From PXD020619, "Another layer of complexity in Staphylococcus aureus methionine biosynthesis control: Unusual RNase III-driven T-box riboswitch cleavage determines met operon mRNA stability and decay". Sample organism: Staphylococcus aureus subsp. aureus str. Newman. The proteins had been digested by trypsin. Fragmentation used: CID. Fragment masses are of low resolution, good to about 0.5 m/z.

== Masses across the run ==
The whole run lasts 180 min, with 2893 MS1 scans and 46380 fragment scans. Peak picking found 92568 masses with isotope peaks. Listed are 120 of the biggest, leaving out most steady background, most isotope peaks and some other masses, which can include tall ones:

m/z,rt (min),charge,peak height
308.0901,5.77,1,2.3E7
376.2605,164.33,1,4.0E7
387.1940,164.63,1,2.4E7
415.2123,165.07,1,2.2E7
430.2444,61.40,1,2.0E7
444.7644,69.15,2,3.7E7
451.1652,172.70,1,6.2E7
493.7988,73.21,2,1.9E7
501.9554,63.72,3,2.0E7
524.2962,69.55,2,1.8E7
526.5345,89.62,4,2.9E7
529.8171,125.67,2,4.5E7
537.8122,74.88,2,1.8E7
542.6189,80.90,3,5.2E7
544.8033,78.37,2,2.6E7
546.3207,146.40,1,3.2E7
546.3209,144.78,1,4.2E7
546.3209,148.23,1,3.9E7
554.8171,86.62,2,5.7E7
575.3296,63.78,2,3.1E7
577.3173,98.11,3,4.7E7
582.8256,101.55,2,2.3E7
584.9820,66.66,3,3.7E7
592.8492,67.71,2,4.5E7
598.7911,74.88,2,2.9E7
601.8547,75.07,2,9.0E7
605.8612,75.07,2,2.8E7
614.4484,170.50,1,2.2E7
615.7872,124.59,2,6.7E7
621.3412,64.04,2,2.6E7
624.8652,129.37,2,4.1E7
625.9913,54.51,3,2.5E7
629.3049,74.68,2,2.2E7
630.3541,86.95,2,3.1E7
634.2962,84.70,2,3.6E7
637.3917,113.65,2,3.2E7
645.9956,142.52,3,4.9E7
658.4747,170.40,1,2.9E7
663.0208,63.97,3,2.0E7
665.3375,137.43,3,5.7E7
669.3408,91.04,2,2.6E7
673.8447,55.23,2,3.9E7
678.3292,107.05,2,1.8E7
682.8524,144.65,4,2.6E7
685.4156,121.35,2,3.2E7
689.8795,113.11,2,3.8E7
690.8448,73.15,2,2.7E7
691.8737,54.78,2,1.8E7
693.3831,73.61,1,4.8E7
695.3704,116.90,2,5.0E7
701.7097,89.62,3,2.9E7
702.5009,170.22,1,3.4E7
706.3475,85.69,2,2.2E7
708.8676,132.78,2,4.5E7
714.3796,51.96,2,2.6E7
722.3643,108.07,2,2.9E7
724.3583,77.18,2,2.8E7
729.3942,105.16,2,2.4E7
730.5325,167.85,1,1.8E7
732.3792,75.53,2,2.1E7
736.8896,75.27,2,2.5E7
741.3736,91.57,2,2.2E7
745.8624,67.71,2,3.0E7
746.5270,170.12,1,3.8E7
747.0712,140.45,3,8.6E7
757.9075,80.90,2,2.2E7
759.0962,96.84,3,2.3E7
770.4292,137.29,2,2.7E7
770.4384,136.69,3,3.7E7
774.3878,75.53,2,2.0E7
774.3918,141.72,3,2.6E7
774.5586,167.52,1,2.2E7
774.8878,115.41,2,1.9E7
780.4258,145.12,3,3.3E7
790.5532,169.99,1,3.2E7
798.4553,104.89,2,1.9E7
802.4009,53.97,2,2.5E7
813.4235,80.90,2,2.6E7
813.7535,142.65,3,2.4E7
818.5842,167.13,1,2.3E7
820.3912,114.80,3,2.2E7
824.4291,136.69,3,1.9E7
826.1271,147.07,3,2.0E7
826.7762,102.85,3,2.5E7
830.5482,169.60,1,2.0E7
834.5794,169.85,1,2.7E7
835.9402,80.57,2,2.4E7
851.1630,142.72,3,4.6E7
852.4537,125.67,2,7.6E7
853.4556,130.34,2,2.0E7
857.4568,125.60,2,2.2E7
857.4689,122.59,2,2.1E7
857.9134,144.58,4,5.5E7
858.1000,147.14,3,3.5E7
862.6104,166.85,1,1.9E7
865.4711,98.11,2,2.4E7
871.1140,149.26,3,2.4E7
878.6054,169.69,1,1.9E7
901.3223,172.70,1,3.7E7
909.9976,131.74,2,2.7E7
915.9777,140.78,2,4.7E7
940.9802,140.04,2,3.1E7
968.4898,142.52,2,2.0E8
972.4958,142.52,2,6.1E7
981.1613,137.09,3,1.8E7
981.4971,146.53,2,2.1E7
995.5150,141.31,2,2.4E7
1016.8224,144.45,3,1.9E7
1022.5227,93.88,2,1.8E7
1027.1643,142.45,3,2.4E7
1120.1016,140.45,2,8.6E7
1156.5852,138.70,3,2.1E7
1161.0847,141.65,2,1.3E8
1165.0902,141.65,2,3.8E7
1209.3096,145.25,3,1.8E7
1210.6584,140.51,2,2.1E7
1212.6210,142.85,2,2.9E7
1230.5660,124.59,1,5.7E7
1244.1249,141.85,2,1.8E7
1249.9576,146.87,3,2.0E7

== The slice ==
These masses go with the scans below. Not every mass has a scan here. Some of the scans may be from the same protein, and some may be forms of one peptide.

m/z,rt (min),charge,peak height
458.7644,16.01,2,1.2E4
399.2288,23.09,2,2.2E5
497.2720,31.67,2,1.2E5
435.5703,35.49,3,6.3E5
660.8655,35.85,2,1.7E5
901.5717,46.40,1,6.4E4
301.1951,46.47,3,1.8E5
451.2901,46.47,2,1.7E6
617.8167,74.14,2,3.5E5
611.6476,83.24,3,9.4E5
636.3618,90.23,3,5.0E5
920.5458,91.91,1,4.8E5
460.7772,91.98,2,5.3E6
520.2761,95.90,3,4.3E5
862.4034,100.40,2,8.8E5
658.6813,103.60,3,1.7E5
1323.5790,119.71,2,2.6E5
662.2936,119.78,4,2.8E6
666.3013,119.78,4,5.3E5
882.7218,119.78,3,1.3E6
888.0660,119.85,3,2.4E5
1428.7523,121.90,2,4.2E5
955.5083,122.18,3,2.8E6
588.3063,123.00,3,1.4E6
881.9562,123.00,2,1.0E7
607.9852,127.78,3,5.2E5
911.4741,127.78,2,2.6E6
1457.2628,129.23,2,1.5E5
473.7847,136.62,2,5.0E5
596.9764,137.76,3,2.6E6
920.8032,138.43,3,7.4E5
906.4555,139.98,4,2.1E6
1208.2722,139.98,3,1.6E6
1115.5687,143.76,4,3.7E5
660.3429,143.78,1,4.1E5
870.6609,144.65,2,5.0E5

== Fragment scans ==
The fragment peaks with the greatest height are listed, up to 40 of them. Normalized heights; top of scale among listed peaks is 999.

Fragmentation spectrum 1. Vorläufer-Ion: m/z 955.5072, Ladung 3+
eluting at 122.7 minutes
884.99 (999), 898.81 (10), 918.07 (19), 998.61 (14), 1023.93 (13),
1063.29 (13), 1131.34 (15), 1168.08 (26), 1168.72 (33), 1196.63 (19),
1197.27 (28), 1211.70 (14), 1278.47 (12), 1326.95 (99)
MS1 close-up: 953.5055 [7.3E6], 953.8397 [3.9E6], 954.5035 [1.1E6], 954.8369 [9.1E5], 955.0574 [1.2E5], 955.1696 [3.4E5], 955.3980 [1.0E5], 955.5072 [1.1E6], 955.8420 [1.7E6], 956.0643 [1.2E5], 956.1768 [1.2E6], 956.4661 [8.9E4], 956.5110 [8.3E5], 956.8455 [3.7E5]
Plausible peptides:
1. IVPYGPIEISPAAQGVHYGQSVFEGLK[Label:13C(6)15N(2)] 0.90
Source protein: Probable branched-chain-amino-acid aminotransferase (ilvE, P63512)
Ions assigned: 1168.08 y22^2 | 1326.95 y25^2 +PYG | 884.99 y25^3

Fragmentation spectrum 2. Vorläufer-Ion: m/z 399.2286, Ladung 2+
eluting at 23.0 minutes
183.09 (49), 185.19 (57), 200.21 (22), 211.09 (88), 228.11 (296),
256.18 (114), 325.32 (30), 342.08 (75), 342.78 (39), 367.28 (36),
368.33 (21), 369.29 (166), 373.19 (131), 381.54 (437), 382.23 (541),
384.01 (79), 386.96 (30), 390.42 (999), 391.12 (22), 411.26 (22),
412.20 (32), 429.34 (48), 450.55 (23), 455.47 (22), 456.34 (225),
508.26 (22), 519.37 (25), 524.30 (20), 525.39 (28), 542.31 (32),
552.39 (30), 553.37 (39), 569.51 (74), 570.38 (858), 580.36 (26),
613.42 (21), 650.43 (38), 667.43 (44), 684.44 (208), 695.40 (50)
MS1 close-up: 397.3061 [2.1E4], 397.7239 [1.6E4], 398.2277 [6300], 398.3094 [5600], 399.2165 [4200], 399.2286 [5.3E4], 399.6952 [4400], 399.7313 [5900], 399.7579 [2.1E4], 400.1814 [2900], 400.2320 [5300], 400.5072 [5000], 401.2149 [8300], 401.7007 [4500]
Plausible peptides:
1. LNNSLAR[Label:13C(6)15N(4)] 0.99
Source protein: Probable branched-chain-amino-acid aminotransferase (ilvE, P63512)
Ions assigned: 185.19 y1 +R[Label:13C(6)15N(4)] | 256.18 y2 +A | 369.29 y3 +L | 456.34 y4 +S | 570.38 y5 +N | 684.44 y6 +N | 342.78 y6^2 | 228.11 b2 +LN | 429.34 b4 +NS | 542.31 b5 +L | 613.42 b6 +A | 552.39 y5-H2O | 553.37 y5-NH3 | 667.43 y6-NH3 | 211.09 b2-NH3 | 325.32 b3-NH3 | 411.26 b4-H2O | 412.20 b4-NH3 | 524.30 b5-H2O | 525.39 b5-NH3 | 200.21 a2 | 390.42 prec-H2O^2

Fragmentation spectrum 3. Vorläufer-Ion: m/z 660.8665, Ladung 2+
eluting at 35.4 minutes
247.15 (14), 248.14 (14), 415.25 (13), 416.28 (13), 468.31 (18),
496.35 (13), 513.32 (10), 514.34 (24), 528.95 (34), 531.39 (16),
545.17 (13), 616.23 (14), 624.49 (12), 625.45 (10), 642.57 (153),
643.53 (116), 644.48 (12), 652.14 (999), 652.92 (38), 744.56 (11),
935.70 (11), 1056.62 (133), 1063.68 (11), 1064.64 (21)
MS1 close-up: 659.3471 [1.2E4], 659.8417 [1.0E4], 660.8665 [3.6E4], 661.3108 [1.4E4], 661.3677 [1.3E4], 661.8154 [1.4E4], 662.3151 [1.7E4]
Plausible peptides:
1. QK[Label:13C(6)15N(2)]PNTSQLGFGK[Label:13C(6)15N(2)] 0.75
Source protein: Probable branched-chain-amino-acid aminotransferase (ilvE, P63512), if the peptide is right
Ions assigned: 1056.62 y10 | 528.95 y10^2 | 652.14 prec-H2O^2

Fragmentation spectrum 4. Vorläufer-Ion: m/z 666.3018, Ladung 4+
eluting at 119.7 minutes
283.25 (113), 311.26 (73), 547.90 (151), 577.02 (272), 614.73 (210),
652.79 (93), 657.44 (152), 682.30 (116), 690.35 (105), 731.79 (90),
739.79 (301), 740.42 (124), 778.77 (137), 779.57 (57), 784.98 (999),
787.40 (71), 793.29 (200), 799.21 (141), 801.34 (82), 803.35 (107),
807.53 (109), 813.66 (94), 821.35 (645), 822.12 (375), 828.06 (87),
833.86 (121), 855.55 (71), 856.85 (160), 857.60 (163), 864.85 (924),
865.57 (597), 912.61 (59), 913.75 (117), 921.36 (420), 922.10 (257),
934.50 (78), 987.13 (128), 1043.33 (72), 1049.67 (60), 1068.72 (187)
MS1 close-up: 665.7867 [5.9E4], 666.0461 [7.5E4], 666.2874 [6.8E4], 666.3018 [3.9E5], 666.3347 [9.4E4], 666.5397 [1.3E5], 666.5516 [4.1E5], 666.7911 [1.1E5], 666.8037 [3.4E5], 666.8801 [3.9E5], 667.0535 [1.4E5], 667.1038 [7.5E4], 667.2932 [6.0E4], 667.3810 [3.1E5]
Plausible peptides:
1. YFTDYMLSYDYDADK[Label:13C(6)15N(2)]GWHDLK[Label:13C(6)15N(2)] 0.99
Source protein: Probable branched-chain-amino-acid aminotransferase (ilvE, P63512)
Ions assigned: 682.30 y11^2 | 739.79 y12^2 +D | 864.85 y14^2 +SY | 577.02 y14^3 | 921.36 y15^2 +L | 614.73 y15^3 | 987.13 y16^2 +M | 1068.72 y17^2 +Y | 784.98 y19^3 +TD | 833.86 y20^3 +F | 311.26 b2 +YF | 690.35 b5 +TDY | 934.50 b7 +ML | 731.79 b11^2 | 799.21 b19^3 | 912.61 y15-H2O^2 | 803.35 b6-H2O | 283.25 a2 | 793.29 a6 or b19-H2O^3 | 821.35 b6 or y13^2

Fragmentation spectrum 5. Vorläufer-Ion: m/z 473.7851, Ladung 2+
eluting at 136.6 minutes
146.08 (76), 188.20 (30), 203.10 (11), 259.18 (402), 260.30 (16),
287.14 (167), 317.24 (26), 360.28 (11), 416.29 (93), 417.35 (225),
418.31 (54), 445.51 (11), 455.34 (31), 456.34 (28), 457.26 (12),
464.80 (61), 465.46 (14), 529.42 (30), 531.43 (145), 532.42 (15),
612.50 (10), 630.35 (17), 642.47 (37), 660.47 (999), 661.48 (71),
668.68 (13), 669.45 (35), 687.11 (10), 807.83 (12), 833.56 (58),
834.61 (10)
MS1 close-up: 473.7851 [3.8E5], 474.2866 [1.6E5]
Plausible peptides: not identified

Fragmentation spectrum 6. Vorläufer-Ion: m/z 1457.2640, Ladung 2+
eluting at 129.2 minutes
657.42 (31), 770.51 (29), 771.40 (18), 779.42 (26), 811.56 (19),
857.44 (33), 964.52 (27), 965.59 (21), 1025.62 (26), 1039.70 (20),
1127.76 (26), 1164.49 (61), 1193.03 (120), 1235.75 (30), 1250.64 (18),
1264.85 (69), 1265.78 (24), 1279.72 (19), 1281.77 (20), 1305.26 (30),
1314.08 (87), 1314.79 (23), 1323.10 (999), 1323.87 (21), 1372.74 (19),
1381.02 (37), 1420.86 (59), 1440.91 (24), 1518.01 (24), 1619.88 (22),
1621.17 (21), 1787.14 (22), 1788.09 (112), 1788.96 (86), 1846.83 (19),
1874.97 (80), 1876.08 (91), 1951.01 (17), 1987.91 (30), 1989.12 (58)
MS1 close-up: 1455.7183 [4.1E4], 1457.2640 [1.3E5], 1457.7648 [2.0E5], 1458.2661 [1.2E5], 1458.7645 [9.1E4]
Plausible peptides:
1. [Carbamidomethyl]-IVPYGPIEISPAAQGVHYGQSVFEGLK 0.35
Source protein: Probable branched-chain-amino-acid aminotransferase (ilvE, P63512), if the peptide is right
Ions assigned: 964.52 y9 | 1127.76 y10 +Y | 1264.85 y11 +H | 1420.86 y13 +GV | 1619.88 y15 +AQ | 1788.09 y17 +PA | 1874.97 y18 +S | 1987.91 y19 +I | 1164.49 y22^2 +PIE | 1193.03 y23^2 +G | 1323.10 y25^2 +PY | 1039.70 b9 | 1787.14 b17 | 1314.08 y25-H2O^2 | 1989.12 b19-H2O | 965.59 y9 iso1 | 1265.78 y11 iso1 | 1788.96 y17 iso1 | 1876.08 y18 iso1

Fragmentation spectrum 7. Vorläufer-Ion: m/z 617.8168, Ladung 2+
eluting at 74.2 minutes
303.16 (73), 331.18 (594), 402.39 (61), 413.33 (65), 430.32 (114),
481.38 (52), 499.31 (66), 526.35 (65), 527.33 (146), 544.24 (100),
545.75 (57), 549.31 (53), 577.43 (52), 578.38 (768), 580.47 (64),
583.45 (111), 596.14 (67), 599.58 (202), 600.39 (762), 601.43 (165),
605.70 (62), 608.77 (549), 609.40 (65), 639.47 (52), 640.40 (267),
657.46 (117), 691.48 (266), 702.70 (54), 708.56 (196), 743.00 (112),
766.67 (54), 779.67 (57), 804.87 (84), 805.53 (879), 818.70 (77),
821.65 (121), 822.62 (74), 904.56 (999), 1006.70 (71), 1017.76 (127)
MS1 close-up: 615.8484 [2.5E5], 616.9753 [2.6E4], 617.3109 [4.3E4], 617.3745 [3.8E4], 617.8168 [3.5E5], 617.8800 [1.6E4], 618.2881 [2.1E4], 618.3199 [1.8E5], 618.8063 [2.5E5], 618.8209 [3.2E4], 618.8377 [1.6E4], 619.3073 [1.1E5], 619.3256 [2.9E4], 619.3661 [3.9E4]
Plausible peptides:
1. C[Carbamidomethyl]GIVNLPYGGGK 0.99
Source protein: NAD-specific glutamate dehydrogenase (gluD, Q99VD0)
Ions assigned: 481.38 y5 | 578.38 y6 +P | 691.48 y7 +L | 805.53 y8 +N | 904.56 y9 +V | 1017.76 y10 +I | 331.18 b3 +C[Carbamidomethyl]GI | 430.32 b4 +V | 544.24 b5 +N | 657.46 b6 +L | 526.35 b5-H2O | 527.33 b5-NH3 | 639.47 b6-H2O | 640.40 b6-NH3 | 303.16 a3 | 402.39 a4 | 608.77 prec-H2O^2

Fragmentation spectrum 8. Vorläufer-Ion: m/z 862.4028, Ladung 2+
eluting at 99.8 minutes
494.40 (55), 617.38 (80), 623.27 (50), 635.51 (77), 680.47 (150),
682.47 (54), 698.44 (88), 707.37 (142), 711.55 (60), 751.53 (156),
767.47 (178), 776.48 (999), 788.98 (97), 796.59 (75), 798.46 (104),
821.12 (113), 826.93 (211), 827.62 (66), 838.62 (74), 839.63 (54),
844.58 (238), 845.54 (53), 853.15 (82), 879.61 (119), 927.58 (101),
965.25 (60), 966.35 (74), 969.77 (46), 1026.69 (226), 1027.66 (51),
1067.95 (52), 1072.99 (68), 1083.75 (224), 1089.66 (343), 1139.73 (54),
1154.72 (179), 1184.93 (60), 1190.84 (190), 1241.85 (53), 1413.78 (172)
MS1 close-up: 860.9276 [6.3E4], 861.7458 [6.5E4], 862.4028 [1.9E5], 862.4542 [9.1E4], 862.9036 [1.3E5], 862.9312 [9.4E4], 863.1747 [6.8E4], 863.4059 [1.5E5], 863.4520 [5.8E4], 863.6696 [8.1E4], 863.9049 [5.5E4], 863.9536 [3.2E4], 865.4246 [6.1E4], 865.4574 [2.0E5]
Plausible peptides:
1. FYN[Deamidated]GSAGFQAGEFTVK 0.95
Source protein: Uncharacterized protein (NWMN_0272, A0A0H3K6Q0)
Ions assigned: 494.40 y4 | 680.47 y6 +GE | 751.53 y7 +A | 879.61 y8 +Q | 1026.69 y9 +F | 1083.75 y10 +G | 1154.72 y11 +A | 1241.85 y12 +S | 1413.78 y14 +N[Deamidated]G | 707.37 y14^2 | 788.98 y15^2 +Y | 698.44 b7 | 623.27 b6-H2O

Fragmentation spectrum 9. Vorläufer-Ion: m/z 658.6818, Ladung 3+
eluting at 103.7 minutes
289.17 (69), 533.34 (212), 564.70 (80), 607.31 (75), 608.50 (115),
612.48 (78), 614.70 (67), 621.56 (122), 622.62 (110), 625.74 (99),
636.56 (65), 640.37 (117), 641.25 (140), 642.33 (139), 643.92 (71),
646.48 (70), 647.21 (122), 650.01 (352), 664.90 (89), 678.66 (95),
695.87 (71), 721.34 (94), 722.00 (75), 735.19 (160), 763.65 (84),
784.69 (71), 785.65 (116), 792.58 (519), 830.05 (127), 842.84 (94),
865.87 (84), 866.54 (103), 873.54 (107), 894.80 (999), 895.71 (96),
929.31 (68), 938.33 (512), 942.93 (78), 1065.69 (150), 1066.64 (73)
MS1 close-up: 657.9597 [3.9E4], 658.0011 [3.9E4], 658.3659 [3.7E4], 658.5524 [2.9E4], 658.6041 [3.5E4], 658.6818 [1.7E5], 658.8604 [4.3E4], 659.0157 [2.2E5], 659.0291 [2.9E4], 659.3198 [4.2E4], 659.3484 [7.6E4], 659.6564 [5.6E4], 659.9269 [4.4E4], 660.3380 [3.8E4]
Plausible peptides: no peptide assigned

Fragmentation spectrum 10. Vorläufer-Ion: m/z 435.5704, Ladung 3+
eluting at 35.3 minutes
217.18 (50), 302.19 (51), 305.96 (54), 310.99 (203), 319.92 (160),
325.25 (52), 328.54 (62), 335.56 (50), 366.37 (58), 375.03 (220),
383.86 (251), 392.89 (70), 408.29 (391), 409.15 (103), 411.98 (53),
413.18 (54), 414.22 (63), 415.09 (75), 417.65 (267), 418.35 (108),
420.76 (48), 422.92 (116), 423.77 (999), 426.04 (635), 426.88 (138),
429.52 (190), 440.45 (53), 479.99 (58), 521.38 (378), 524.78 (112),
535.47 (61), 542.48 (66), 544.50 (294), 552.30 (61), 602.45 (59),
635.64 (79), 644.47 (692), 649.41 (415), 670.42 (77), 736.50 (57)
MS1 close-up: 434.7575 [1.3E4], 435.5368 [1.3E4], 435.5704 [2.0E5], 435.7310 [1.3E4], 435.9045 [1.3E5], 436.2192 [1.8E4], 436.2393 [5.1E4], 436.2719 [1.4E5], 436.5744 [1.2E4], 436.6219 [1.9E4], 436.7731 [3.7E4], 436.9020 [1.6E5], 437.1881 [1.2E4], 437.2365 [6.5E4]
Plausible peptides:
1. QKPNTSQLGFGK 0.90
Source protein: Probable branched-chain-amino-acid aminotransferase (ilvE, P63512)
Ions assigned: 408.29 y4 | 521.38 y5 +L | 649.41 y6 +Q | 325.25 y6^2 | 736.50 y7 +S | 524.78 y10^2 +PNT | 552.30 b5-NH3 | 319.92 b6-H2O^2 | 383.86 b7-H2O^2 | 409.15 y4 iso1

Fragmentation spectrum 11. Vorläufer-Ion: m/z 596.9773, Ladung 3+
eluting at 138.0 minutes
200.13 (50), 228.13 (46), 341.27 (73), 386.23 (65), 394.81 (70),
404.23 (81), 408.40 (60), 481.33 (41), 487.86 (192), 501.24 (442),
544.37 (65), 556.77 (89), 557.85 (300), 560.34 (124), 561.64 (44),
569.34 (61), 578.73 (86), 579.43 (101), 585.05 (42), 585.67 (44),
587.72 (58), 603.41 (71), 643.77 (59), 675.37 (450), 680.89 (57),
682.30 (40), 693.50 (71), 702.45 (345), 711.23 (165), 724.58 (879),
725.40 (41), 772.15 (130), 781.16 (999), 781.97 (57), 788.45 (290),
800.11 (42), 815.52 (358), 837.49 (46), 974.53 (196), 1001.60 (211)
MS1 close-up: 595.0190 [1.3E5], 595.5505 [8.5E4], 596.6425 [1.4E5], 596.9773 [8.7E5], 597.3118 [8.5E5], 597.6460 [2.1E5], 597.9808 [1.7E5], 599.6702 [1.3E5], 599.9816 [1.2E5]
Plausible peptides:
1. [Delta:H(2)C(2)]-LGYDQVLWLDGVEQK 0.75
Source protein: Probable branched-chain-amino-acid aminotransferase (ilvE, P63512), if the peptide is right
Ions assigned: 404.23 y3 +EQK | 560.34 y5 +GV | 675.37 y6 +D | 788.45 y7 +L | 394.81 y7^2 | 974.53 y8 +W | 487.86 y8^2 | 544.37 y9^2 +L | 603.41 b5 | 702.45 b6 +V | 815.52 b7 +L | 408.40 b7^2 | 1001.60 b8 +W | 501.24 b8^2 | 557.85 b9^2 +L | 643.77 b11^2 +DG | 693.50 b12^2 +V | 585.05 y10-H2O^2

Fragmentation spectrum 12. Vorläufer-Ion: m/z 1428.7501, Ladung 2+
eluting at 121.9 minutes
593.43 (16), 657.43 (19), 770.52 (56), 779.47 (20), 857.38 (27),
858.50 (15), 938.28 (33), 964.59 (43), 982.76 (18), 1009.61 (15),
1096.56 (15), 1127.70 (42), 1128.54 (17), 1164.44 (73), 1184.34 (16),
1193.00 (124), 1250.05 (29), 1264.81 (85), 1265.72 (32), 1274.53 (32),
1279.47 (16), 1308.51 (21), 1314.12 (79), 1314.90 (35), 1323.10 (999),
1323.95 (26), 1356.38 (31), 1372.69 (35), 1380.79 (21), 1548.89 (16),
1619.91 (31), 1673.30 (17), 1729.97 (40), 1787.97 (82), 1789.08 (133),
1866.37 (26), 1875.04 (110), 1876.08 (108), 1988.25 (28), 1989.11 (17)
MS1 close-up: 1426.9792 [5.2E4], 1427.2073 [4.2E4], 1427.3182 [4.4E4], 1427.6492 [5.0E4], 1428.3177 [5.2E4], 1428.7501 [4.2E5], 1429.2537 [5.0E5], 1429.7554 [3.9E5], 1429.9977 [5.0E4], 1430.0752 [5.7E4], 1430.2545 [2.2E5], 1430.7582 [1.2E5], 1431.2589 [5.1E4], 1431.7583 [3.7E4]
Plausible peptides:
1. IVPYGPIEISPAAQGVHYGQSVFEGLK 0.99
Source protein: Probable branched-chain-amino-acid aminotransferase (ilvE, P63512)
Ions assigned: 593.43 y5 | 779.47 y7 +SV | 1127.70 y10 +YGQ | 1264.81 y11 +H | 1548.89 y14 +QGV | 1619.91 y15 +A | 1787.97 y17 +PA | 1875.04 y18 +S | 1988.25 y19 +I | 1164.44 y22^2 +PIE | 1193.00 y23^2 +G | 1323.10 y25^2 +PY | 1729.97 b17 | 1128.54 y10 iso1 | 1265.72 y11 iso1 | 1989.11 y19 iso1

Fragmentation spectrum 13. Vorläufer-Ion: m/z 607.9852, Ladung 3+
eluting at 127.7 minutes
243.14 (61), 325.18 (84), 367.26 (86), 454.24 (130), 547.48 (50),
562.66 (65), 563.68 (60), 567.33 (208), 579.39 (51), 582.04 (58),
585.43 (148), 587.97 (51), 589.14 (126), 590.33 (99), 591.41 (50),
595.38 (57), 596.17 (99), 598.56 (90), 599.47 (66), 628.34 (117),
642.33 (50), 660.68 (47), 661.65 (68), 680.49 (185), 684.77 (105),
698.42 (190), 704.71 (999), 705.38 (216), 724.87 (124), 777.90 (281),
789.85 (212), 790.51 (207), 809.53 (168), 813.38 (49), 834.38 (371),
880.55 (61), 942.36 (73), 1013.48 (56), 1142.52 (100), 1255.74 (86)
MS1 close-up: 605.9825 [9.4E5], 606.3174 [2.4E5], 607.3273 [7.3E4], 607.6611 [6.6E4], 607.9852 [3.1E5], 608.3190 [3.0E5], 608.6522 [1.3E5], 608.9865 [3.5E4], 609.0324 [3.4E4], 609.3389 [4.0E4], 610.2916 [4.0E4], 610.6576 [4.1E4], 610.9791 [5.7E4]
Plausible peptides:
1. LEMPQVDEAELLEGLK[Label:13C(6)15N(2)] 0.99
Source protein: Probable branched-chain-amino-acid aminotransferase (ilvE, P63512)
Ions assigned: 325.18 y3 +GLK[Label:13C(6)15N(2)] | 454.24 y4 +E | 567.33 y5 +L | 680.49 y6 +L | 809.53 y7 +E | 880.55 y8 +A | 724.87 y13^2 | 790.51 y14^2 +M | 243.14 b2 +LE | 698.42 b6 | 813.38 b7 +D | 942.36 b8 +E | 1013.48 b9 +A | 1142.52 b10 +E | 1255.74 b11 +L | 628.34 b11^2 | 684.77 b12^2 +L | 777.90 b14^2 +EG | 834.38 b15^2 +L

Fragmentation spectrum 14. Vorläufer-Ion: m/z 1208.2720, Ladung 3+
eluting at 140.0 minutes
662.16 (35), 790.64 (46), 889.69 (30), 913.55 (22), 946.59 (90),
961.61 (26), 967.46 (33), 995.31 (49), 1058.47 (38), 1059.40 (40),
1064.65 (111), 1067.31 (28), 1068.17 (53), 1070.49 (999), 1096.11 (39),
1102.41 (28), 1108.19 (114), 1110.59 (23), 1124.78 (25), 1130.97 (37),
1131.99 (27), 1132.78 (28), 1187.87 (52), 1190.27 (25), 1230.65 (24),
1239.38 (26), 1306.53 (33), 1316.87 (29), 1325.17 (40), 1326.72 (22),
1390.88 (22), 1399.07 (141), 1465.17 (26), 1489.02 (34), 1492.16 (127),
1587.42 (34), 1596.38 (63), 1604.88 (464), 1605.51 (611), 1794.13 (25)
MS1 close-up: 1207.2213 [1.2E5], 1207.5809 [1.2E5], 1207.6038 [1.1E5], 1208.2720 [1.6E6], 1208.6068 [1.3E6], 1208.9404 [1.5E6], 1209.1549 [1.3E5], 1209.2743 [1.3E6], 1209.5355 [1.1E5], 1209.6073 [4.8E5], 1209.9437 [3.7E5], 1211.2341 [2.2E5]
Plausible peptides:
1. DWIPEGEGQSLYIRPFVFATEGALGVGASHQYK 0.90
Source protein: Probable branched-chain-amino-acid aminotransferase (ilvE, P63512)
Ions assigned: 790.64 y7 | 889.69 y8 +V | 946.59 y9 +G | 1130.97 y11 +AL | 1187.87 y12 +G | 1316.87 y13 +E | 1124.78 y21^2 | 1306.53 y24^2 +SLY | 1399.07 y26^2 +GQ | 1492.16 y28^2 +GE | 1604.88 y30^2 +PE | 1070.49 y30^3 | 1108.19 y31^3 +I | 1064.65 y30-H2O^3 | 1131.99 y11 iso1

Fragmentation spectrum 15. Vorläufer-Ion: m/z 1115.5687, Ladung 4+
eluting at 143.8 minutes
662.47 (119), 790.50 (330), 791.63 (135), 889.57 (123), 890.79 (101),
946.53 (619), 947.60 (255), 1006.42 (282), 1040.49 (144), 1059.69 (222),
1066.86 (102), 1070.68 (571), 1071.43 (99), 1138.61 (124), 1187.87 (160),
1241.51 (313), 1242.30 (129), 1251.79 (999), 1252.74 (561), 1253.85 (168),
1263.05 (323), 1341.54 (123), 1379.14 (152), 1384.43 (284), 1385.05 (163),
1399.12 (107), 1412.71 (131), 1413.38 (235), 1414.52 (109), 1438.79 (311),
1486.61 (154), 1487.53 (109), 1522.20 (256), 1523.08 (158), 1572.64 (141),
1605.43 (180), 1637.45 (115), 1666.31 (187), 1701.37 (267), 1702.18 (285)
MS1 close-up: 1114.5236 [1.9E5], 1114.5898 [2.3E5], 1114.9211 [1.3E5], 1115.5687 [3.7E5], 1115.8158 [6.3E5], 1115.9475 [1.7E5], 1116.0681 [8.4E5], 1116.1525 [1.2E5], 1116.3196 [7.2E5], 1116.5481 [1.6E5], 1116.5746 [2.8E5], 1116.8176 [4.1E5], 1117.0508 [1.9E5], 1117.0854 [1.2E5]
Plausible peptides:
1. [Gln->pyro-Glu]-QLVDIERDWIPEGEGQSLYIRPFVFATEGALGVGASHQYK 0.45
2. [Gln->pyro-Glu]-QLVDLERDWIPEGEGQSLYIRPFVFATEGALGVGASHQYK 0.45
I/L variants: identical fragment masses.
Source protein: Probable branched-chain-amino-acid aminotransferase (ilvE, P63512)
Ions assigned under the best match: 662.47 y5 | 790.50 y7 +GA | 889.57 y8 +V | 946.53 y9 +G | 1059.69 y10 +L | 1187.87 y12 +GA | 1263.05 y23^2 | 1399.12 y26^2 +GQS | 1070.68 y30^3 | 1138.61 b9 | 1251.79 b10 +I | 1241.51 b21^2 | 1486.61 b25^2 | 1522.20 b26^2 +A | 1572.64 b27^2 +T | 1384.43 b38^3 | 1438.79 b39^3 +Y | 1412.71 b24^2 or y38^3 | 791.63 y7 iso1 | 947.60 y9 iso1 | 1252.74 b10 iso1

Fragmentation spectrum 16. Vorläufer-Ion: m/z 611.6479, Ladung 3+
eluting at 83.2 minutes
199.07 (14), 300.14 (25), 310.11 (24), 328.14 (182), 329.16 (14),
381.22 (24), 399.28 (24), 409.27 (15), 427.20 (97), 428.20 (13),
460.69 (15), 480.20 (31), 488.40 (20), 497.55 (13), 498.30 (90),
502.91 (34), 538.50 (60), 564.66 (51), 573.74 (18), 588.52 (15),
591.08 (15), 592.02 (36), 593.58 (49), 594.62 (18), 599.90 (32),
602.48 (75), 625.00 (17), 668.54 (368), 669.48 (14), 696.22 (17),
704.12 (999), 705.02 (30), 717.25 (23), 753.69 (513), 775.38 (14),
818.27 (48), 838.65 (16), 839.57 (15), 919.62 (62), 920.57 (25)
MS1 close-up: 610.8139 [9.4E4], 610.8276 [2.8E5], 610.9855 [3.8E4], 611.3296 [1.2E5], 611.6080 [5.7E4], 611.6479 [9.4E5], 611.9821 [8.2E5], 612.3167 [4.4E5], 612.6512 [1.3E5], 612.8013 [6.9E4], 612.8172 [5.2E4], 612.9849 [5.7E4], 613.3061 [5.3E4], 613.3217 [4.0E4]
Plausible peptides:
1. [Delta:H(2)C(2)]-DGEVALFRPEENFKR 0.85
Source protein: Probable branched-chain-amino-acid aminotransferase (ilvE, P63512)
Ions assigned: 919.62 y7 | 538.50 y8^2 +R | 668.54 y10^2 +LF | 704.12 y11^2 +A | 753.69 y12^2 +V | 502.91 y12^3 | 818.27 y13^2 +E | 328.14 b3 +[Delta:H(2)C(2)]-DGE | 427.20 b4 +V | 498.30 b5 +A | 310.11 b3-H2O | 480.20 b5-H2O | 300.14 a3 | 399.28 a4 | 428.20 b4 iso1 | 920.57 y7 iso1

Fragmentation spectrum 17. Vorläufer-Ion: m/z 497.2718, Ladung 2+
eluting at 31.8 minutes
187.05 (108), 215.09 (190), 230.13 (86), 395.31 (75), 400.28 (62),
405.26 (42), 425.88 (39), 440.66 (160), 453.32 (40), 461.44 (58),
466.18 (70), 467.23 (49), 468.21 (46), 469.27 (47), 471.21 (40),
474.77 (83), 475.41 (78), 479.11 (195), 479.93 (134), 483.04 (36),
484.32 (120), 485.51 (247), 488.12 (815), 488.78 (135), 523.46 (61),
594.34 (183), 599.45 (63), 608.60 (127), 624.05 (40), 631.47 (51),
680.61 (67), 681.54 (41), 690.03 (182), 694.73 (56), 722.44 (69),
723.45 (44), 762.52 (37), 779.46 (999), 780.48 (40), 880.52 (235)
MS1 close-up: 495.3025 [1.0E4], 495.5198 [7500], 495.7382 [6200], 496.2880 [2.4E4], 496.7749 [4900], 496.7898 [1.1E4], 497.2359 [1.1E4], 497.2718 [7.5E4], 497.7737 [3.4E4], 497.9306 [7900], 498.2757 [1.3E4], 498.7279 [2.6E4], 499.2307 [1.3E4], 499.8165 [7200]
Plausible peptides:
1. ITGQAQFTK 0.99
Source protein: Uncharacterized protein (NWMN_0272, A0A0H3K6Q0)
Ions assigned: 395.31 y3 +FTK | 523.46 y4 +Q | 594.34 y5 +A | 722.44 y6 +Q | 779.46 y7 +G | 880.52 y8 +T | 440.66 y8^2 | 215.09 b2 +IT | 400.28 b4 +GQ | 471.21 b5 +A | 599.45 b6 +Q | 230.13 y2-H2O | 762.52 y7-NH3 | 453.32 b5-H2O | 187.05 a2 | 488.12 prec-H2O^2 | 780.48 y7 iso1

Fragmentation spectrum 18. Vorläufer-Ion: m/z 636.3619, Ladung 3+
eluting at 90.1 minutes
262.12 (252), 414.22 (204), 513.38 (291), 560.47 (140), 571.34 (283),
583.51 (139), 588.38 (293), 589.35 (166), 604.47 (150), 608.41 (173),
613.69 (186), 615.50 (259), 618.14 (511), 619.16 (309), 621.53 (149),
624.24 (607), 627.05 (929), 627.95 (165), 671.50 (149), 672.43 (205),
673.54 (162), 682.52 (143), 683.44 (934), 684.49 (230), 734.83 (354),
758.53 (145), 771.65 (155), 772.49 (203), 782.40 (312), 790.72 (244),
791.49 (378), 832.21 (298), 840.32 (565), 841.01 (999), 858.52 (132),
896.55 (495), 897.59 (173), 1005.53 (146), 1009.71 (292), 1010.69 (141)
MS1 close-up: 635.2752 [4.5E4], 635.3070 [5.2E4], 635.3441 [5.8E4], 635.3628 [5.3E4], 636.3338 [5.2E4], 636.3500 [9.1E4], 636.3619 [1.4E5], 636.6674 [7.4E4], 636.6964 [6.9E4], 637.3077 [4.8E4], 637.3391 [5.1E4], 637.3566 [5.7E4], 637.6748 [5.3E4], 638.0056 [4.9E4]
Plausible peptides: unidentified

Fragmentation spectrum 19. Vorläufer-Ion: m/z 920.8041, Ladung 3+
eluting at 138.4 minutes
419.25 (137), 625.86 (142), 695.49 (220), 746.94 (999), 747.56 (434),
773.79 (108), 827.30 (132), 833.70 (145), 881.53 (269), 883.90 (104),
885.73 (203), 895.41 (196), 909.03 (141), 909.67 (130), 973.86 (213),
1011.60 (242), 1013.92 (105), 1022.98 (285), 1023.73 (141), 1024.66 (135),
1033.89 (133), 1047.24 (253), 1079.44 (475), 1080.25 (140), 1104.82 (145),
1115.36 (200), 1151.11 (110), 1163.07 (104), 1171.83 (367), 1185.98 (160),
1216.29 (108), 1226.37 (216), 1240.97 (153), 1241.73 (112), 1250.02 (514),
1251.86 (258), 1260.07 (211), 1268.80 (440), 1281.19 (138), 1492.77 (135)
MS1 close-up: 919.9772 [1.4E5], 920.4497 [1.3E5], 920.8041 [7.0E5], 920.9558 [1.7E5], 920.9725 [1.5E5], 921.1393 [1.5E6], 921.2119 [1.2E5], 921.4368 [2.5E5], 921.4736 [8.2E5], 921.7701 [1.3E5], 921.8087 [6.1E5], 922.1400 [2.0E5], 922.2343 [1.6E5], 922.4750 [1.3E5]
Plausible peptides:
1. QLVDIERDWIPEGEGQSLYIRPF 0.45
2. QLVDLERDWIPEGEGQSLYIRPF 0.45
I/L variants: identical fragment masses.
Source protein: Probable branched-chain-amino-acid aminotransferase (ilvE, P63512)
Ions assigned under the best match: 419.25 y3 +RPF | 695.49 y5 +YI | 895.41 y7 +SL | 1023.73 y8 +Q | 1492.77 y13 | 746.94 y13^2 | 1260.07 y21^2 | 1268.80 b10 | 1033.89 b18^2 | 1115.36 b19^2 +Y | 1171.83 b20^2 +I | 1250.02 b21^2 +R | 833.70 b21^3 | 1240.97 b21-H2O^2

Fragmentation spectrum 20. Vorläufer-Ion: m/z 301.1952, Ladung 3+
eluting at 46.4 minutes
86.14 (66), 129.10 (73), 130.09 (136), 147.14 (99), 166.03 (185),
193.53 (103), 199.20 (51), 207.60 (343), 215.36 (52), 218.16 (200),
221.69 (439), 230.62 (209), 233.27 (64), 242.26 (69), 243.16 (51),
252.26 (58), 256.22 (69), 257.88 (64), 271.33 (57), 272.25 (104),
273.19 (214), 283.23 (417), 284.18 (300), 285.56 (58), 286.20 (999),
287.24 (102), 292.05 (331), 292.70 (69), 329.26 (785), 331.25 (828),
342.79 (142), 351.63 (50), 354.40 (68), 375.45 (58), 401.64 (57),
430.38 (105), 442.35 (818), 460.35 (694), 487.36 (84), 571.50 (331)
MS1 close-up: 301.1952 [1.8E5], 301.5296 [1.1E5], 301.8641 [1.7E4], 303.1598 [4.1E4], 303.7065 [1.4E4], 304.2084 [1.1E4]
Plausible peptides:
1. KSIIELAK 0.99
Source protein: Probable branched-chain-amino-acid aminotransferase (ilvE, P63512)
Ions assigned: 147.14 y1 +K | 218.16 y2 +A | 331.25 y3 +L | 460.35 y4 +E | 230.62 y4^2 | 329.26 b3 +KSI | 442.35 b4 +I | 221.69 b4^2 | 571.50 b5 +E | 286.20 b5^2 | 342.79 b6^2 +L | 129.10 y1-H2O | 130.09 y1-NH3 | 199.20 b2-NH3 | 86.14 imm. L/I

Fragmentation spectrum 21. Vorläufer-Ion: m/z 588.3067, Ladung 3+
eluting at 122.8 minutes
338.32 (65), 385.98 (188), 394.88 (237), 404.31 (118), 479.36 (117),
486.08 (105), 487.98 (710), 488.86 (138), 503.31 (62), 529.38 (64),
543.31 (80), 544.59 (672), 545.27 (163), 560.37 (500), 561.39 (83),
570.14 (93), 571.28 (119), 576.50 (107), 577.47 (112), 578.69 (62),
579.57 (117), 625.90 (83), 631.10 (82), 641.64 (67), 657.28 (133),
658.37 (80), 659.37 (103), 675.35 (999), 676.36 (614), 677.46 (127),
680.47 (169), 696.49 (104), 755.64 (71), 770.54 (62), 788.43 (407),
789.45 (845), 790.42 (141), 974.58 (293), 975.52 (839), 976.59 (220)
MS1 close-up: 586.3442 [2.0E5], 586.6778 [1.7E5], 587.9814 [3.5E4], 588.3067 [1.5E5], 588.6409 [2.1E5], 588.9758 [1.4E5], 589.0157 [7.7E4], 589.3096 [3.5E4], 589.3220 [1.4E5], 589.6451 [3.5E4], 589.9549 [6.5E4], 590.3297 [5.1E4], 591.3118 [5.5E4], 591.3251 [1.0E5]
Plausible peptides:
1. LGYDQVLWLDGVEQK 0.99
Source protein: Probable branched-chain-amino-acid aminotransferase (ilvE, P63512)
Ions assigned: 404.31 y3 +EQK | 503.31 y4 +V | 560.37 y5 +G | 675.35 y6 +D | 338.32 y6^2 | 788.43 y7 +L | 394.88 y7^2 | 974.58 y8 +W | 487.98 y8^2 | 544.59 y9^2 +L | 789.45 b7 | 975.52 b8 +W | 631.10 b11^2 +LDG | 680.47 b12^2 +V | 543.31 y5-NH3 | 770.54 y7-H2O | 659.37 b6-NH3 | 561.39 y5 iso1 | 790.42 b7 iso1 | 976.59 b8 iso1

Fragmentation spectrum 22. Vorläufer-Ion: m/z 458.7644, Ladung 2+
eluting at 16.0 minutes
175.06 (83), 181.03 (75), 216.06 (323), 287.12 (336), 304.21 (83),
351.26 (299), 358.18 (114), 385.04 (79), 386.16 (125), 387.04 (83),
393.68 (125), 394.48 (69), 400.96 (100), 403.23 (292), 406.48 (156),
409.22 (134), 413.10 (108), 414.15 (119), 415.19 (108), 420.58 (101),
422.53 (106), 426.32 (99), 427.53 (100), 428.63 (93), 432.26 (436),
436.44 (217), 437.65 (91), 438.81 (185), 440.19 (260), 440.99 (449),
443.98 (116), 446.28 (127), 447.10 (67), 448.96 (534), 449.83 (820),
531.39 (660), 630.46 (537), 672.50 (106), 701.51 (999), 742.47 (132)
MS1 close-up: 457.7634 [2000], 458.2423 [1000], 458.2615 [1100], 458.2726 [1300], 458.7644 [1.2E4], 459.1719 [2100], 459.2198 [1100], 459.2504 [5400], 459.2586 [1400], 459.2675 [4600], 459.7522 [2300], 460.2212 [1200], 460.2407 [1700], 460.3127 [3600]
Plausible peptides:
1. SQAVKVER 0.99
Source protein: Probable branched-chain-amino-acid aminotransferase (ilvE, P63512)
Ions assigned: 175.06 y1 +R | 304.21 y2 +E | 403.23 y3 +V | 531.39 y4 +K | 630.46 y5 +V | 701.51 y6 +A | 351.26 y6^2 | 216.06 b2 +SQ | 287.12 b3 +A | 386.16 b4 +V | 742.47 b7 +KVE | 358.18 a4 | 449.83 prec-H2O^2

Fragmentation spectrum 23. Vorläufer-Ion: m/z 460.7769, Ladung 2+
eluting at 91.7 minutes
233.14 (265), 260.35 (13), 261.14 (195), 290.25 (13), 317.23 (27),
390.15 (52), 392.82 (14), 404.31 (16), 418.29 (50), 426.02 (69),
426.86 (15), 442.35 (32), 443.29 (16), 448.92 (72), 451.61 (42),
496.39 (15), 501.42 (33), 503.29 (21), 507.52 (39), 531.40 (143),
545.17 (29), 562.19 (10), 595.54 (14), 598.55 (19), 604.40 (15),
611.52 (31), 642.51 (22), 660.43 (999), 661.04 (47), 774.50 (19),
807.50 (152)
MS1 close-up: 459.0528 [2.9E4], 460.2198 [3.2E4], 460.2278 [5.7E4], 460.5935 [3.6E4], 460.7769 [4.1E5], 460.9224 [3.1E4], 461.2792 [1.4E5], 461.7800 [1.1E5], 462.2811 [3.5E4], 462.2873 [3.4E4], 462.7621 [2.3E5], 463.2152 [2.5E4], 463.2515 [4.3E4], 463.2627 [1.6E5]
Plausible peptides:
1. LFEITGLK 0.99
Source protein: Anti-sigma-B factor antagonist (rsbV, P66837)
Ions assigned: 317.23 y3 +GLK | 418.29 y4 +T | 531.40 y5 +I | 660.43 y6 +E | 807.50 y7 +F | 261.14 b2 +LF | 390.15 b3 +E | 503.29 b4 +I | 604.40 b5 +T | 774.50 b7 +GL | 642.51 y6-H2O | 233.14 a2

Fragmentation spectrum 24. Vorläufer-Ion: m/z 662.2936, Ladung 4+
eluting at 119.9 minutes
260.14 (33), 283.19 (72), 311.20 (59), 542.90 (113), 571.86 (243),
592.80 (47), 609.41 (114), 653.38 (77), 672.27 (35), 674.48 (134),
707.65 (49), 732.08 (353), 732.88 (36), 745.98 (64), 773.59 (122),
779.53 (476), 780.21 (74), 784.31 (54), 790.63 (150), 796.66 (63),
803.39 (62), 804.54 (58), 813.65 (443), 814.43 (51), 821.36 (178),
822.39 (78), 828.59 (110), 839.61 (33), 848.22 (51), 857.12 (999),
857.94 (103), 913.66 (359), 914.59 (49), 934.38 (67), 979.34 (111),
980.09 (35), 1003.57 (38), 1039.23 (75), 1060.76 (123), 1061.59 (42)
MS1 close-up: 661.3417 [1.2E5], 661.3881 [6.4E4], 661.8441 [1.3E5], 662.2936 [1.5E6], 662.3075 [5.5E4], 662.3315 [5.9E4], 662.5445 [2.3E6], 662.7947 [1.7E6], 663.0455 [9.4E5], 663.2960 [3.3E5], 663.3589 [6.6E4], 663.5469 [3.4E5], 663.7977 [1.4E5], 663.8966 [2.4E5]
Against scan 4, the neutral mass is about 16.03 Da lighter. Shared peaks include that scan's b2 and b7. Moved by the same mass, divided by the ion's charge: scan 4's y11^2 to 674.48, y14^2 to 857.12, y14^3 to 571.86, y15^2 to 913.66, y15^3 to 609.41.
Plausible peptides:
1. YFTDYMLSYDYDADKGWHDLK 0.99
Source protein: Probable branched-chain-amino-acid aminotransferase (ilvE, P63512)
Ions assigned: 260.14 y2 +LK | 674.48 y11^2 | 813.65 y13^2 +YD | 542.90 y13^3 | 857.12 y14^2 +S | 571.86 y14^3 | 913.66 y15^2 +L | 609.41 y15^3 | 979.34 y16^2 +M | 1060.76 y17^2 +Y | 779.53 y19^3 +TD | 828.59 y20^3 +F | 311.20 b2 +YF | 821.36 b6 | 934.38 b7 +L | 773.59 y19-H2O^3 | 672.27 b5-H2O | 803.39 b6-H2O | 1003.57 b8-H2O | 283.19 a2 | 732.08 y12^2 or b11^2 | 822.39 b6 iso1

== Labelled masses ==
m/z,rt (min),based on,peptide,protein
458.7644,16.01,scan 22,SQAVKVER,ilvE
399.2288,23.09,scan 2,LNNSLAR[Label:13C(6)15N(4)],ilvE
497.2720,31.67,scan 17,ITGQAQFTK,Uncharacterized protein (A0A0H3K6Q0)
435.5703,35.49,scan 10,QKPNTSQLGFGK,ilvE
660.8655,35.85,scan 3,QK[Label:13C(6)15N(2)]PNTSQLGFGK[Label:13C(6)15N(2)] (uncertain),"ilvE, if the peptide is right"
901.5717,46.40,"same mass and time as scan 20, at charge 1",KSIIELAK,ilvE
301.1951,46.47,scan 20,KSIIELAK,ilvE
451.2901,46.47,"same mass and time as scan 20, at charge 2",KSIIELAK,ilvE
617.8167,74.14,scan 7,C[Carbamidomethyl]GIVNLPYGGGK,gluD
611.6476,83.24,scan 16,[Delta:H(2)C(2)]-DGEVALFRPEENFKR,ilvE
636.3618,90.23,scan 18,unassigned,-
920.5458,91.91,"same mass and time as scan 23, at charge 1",LFEITGLK,rsbV
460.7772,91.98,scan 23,LFEITGLK,rsbV
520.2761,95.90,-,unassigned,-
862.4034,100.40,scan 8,FYN[Deamidated]GSAGFQAGEFTVK,Uncharacterized protein (A0A0H3K6Q0)
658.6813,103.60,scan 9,unassigned,-
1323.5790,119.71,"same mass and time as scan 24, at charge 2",YFTDYMLSYDYDADKGWHDLK,ilvE
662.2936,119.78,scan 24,YFTDYMLSYDYDADKGWHDLK,ilvE
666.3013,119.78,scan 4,YFTDYMLSYDYDADK[Label:13C(6)15N(2)]GWHDLK[Label:13C(6)15N(2)],ilvE
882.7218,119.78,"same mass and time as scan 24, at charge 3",YFTDYMLSYDYDADKGWHDLK,ilvE
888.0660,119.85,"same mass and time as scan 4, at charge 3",YFTDYMLSYDYDADK[Label:13C(6)15N(2)]GWHDLK[Label:13C(6)15N(2)],ilvE
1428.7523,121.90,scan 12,IVPYGPIEISPAAQGVHYGQSVFEGLK,ilvE
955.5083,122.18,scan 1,IVPYGPIEISPAAQGVHYGQSVFEGLK[Label:13C(6)15N(2)],ilvE
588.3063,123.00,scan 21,LGYDQVLWLDGVEQK,ilvE
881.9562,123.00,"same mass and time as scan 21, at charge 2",LGYDQVLWLDGVEQK,ilvE
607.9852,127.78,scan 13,LEMPQVDEAELLEGLK[Label:13C(6)15N(2)],ilvE
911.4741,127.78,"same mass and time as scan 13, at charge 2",LEMPQVDEAELLEGLK[Label:13C(6)15N(2)],ilvE
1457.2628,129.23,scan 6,[Carbamidomethyl]-IVPYGPIEISPAAQGVHYGQSVFEGLK (only a guess),"ilvE, if the peptide is right"
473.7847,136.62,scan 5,unassigned,-
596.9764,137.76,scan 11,[Delta:H(2)C(2)]-LGYDQVLWLDGVEQK (uncertain),"ilvE, if the peptide is right"
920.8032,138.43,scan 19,QLVDIERDWIPEGEGQSLYIRPF (I or L uncertain),ilvE
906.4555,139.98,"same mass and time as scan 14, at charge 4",DWIPEGEGQSLYIRPFVFATEGALGVGASHQYK,ilvE
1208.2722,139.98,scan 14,DWIPEGEGQSLYIRPFVFATEGALGVGASHQYK,ilvE
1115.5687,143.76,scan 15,[Gln->pyro-Glu]-QLVDIERDWIPEGEGQSLYIRPFVFATEGALGVGASHQYK (I or L uncertain),ilvE
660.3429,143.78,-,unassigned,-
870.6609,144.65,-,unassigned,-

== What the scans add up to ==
- Scans 1, 2, 4, 10, 12, 13, 14, 15, 16, 19, 20, 21, 22 and 24: 12 peptides of Probable branched-chain-amino-acid aminotransferase (ilvE, P63512). These scans cover residues 2-9, 15-74, 79-156, 214-228 and 262-269 of its 358 residues. Scans 3, 6 and 11 may belong here too.
- Scans 8 and 17: 2 peptides of Uncharacterized protein (NWMN_0272, A0A0H3K6Q0). These scans cover residues 3-11 and 18-33 of its 183 residues.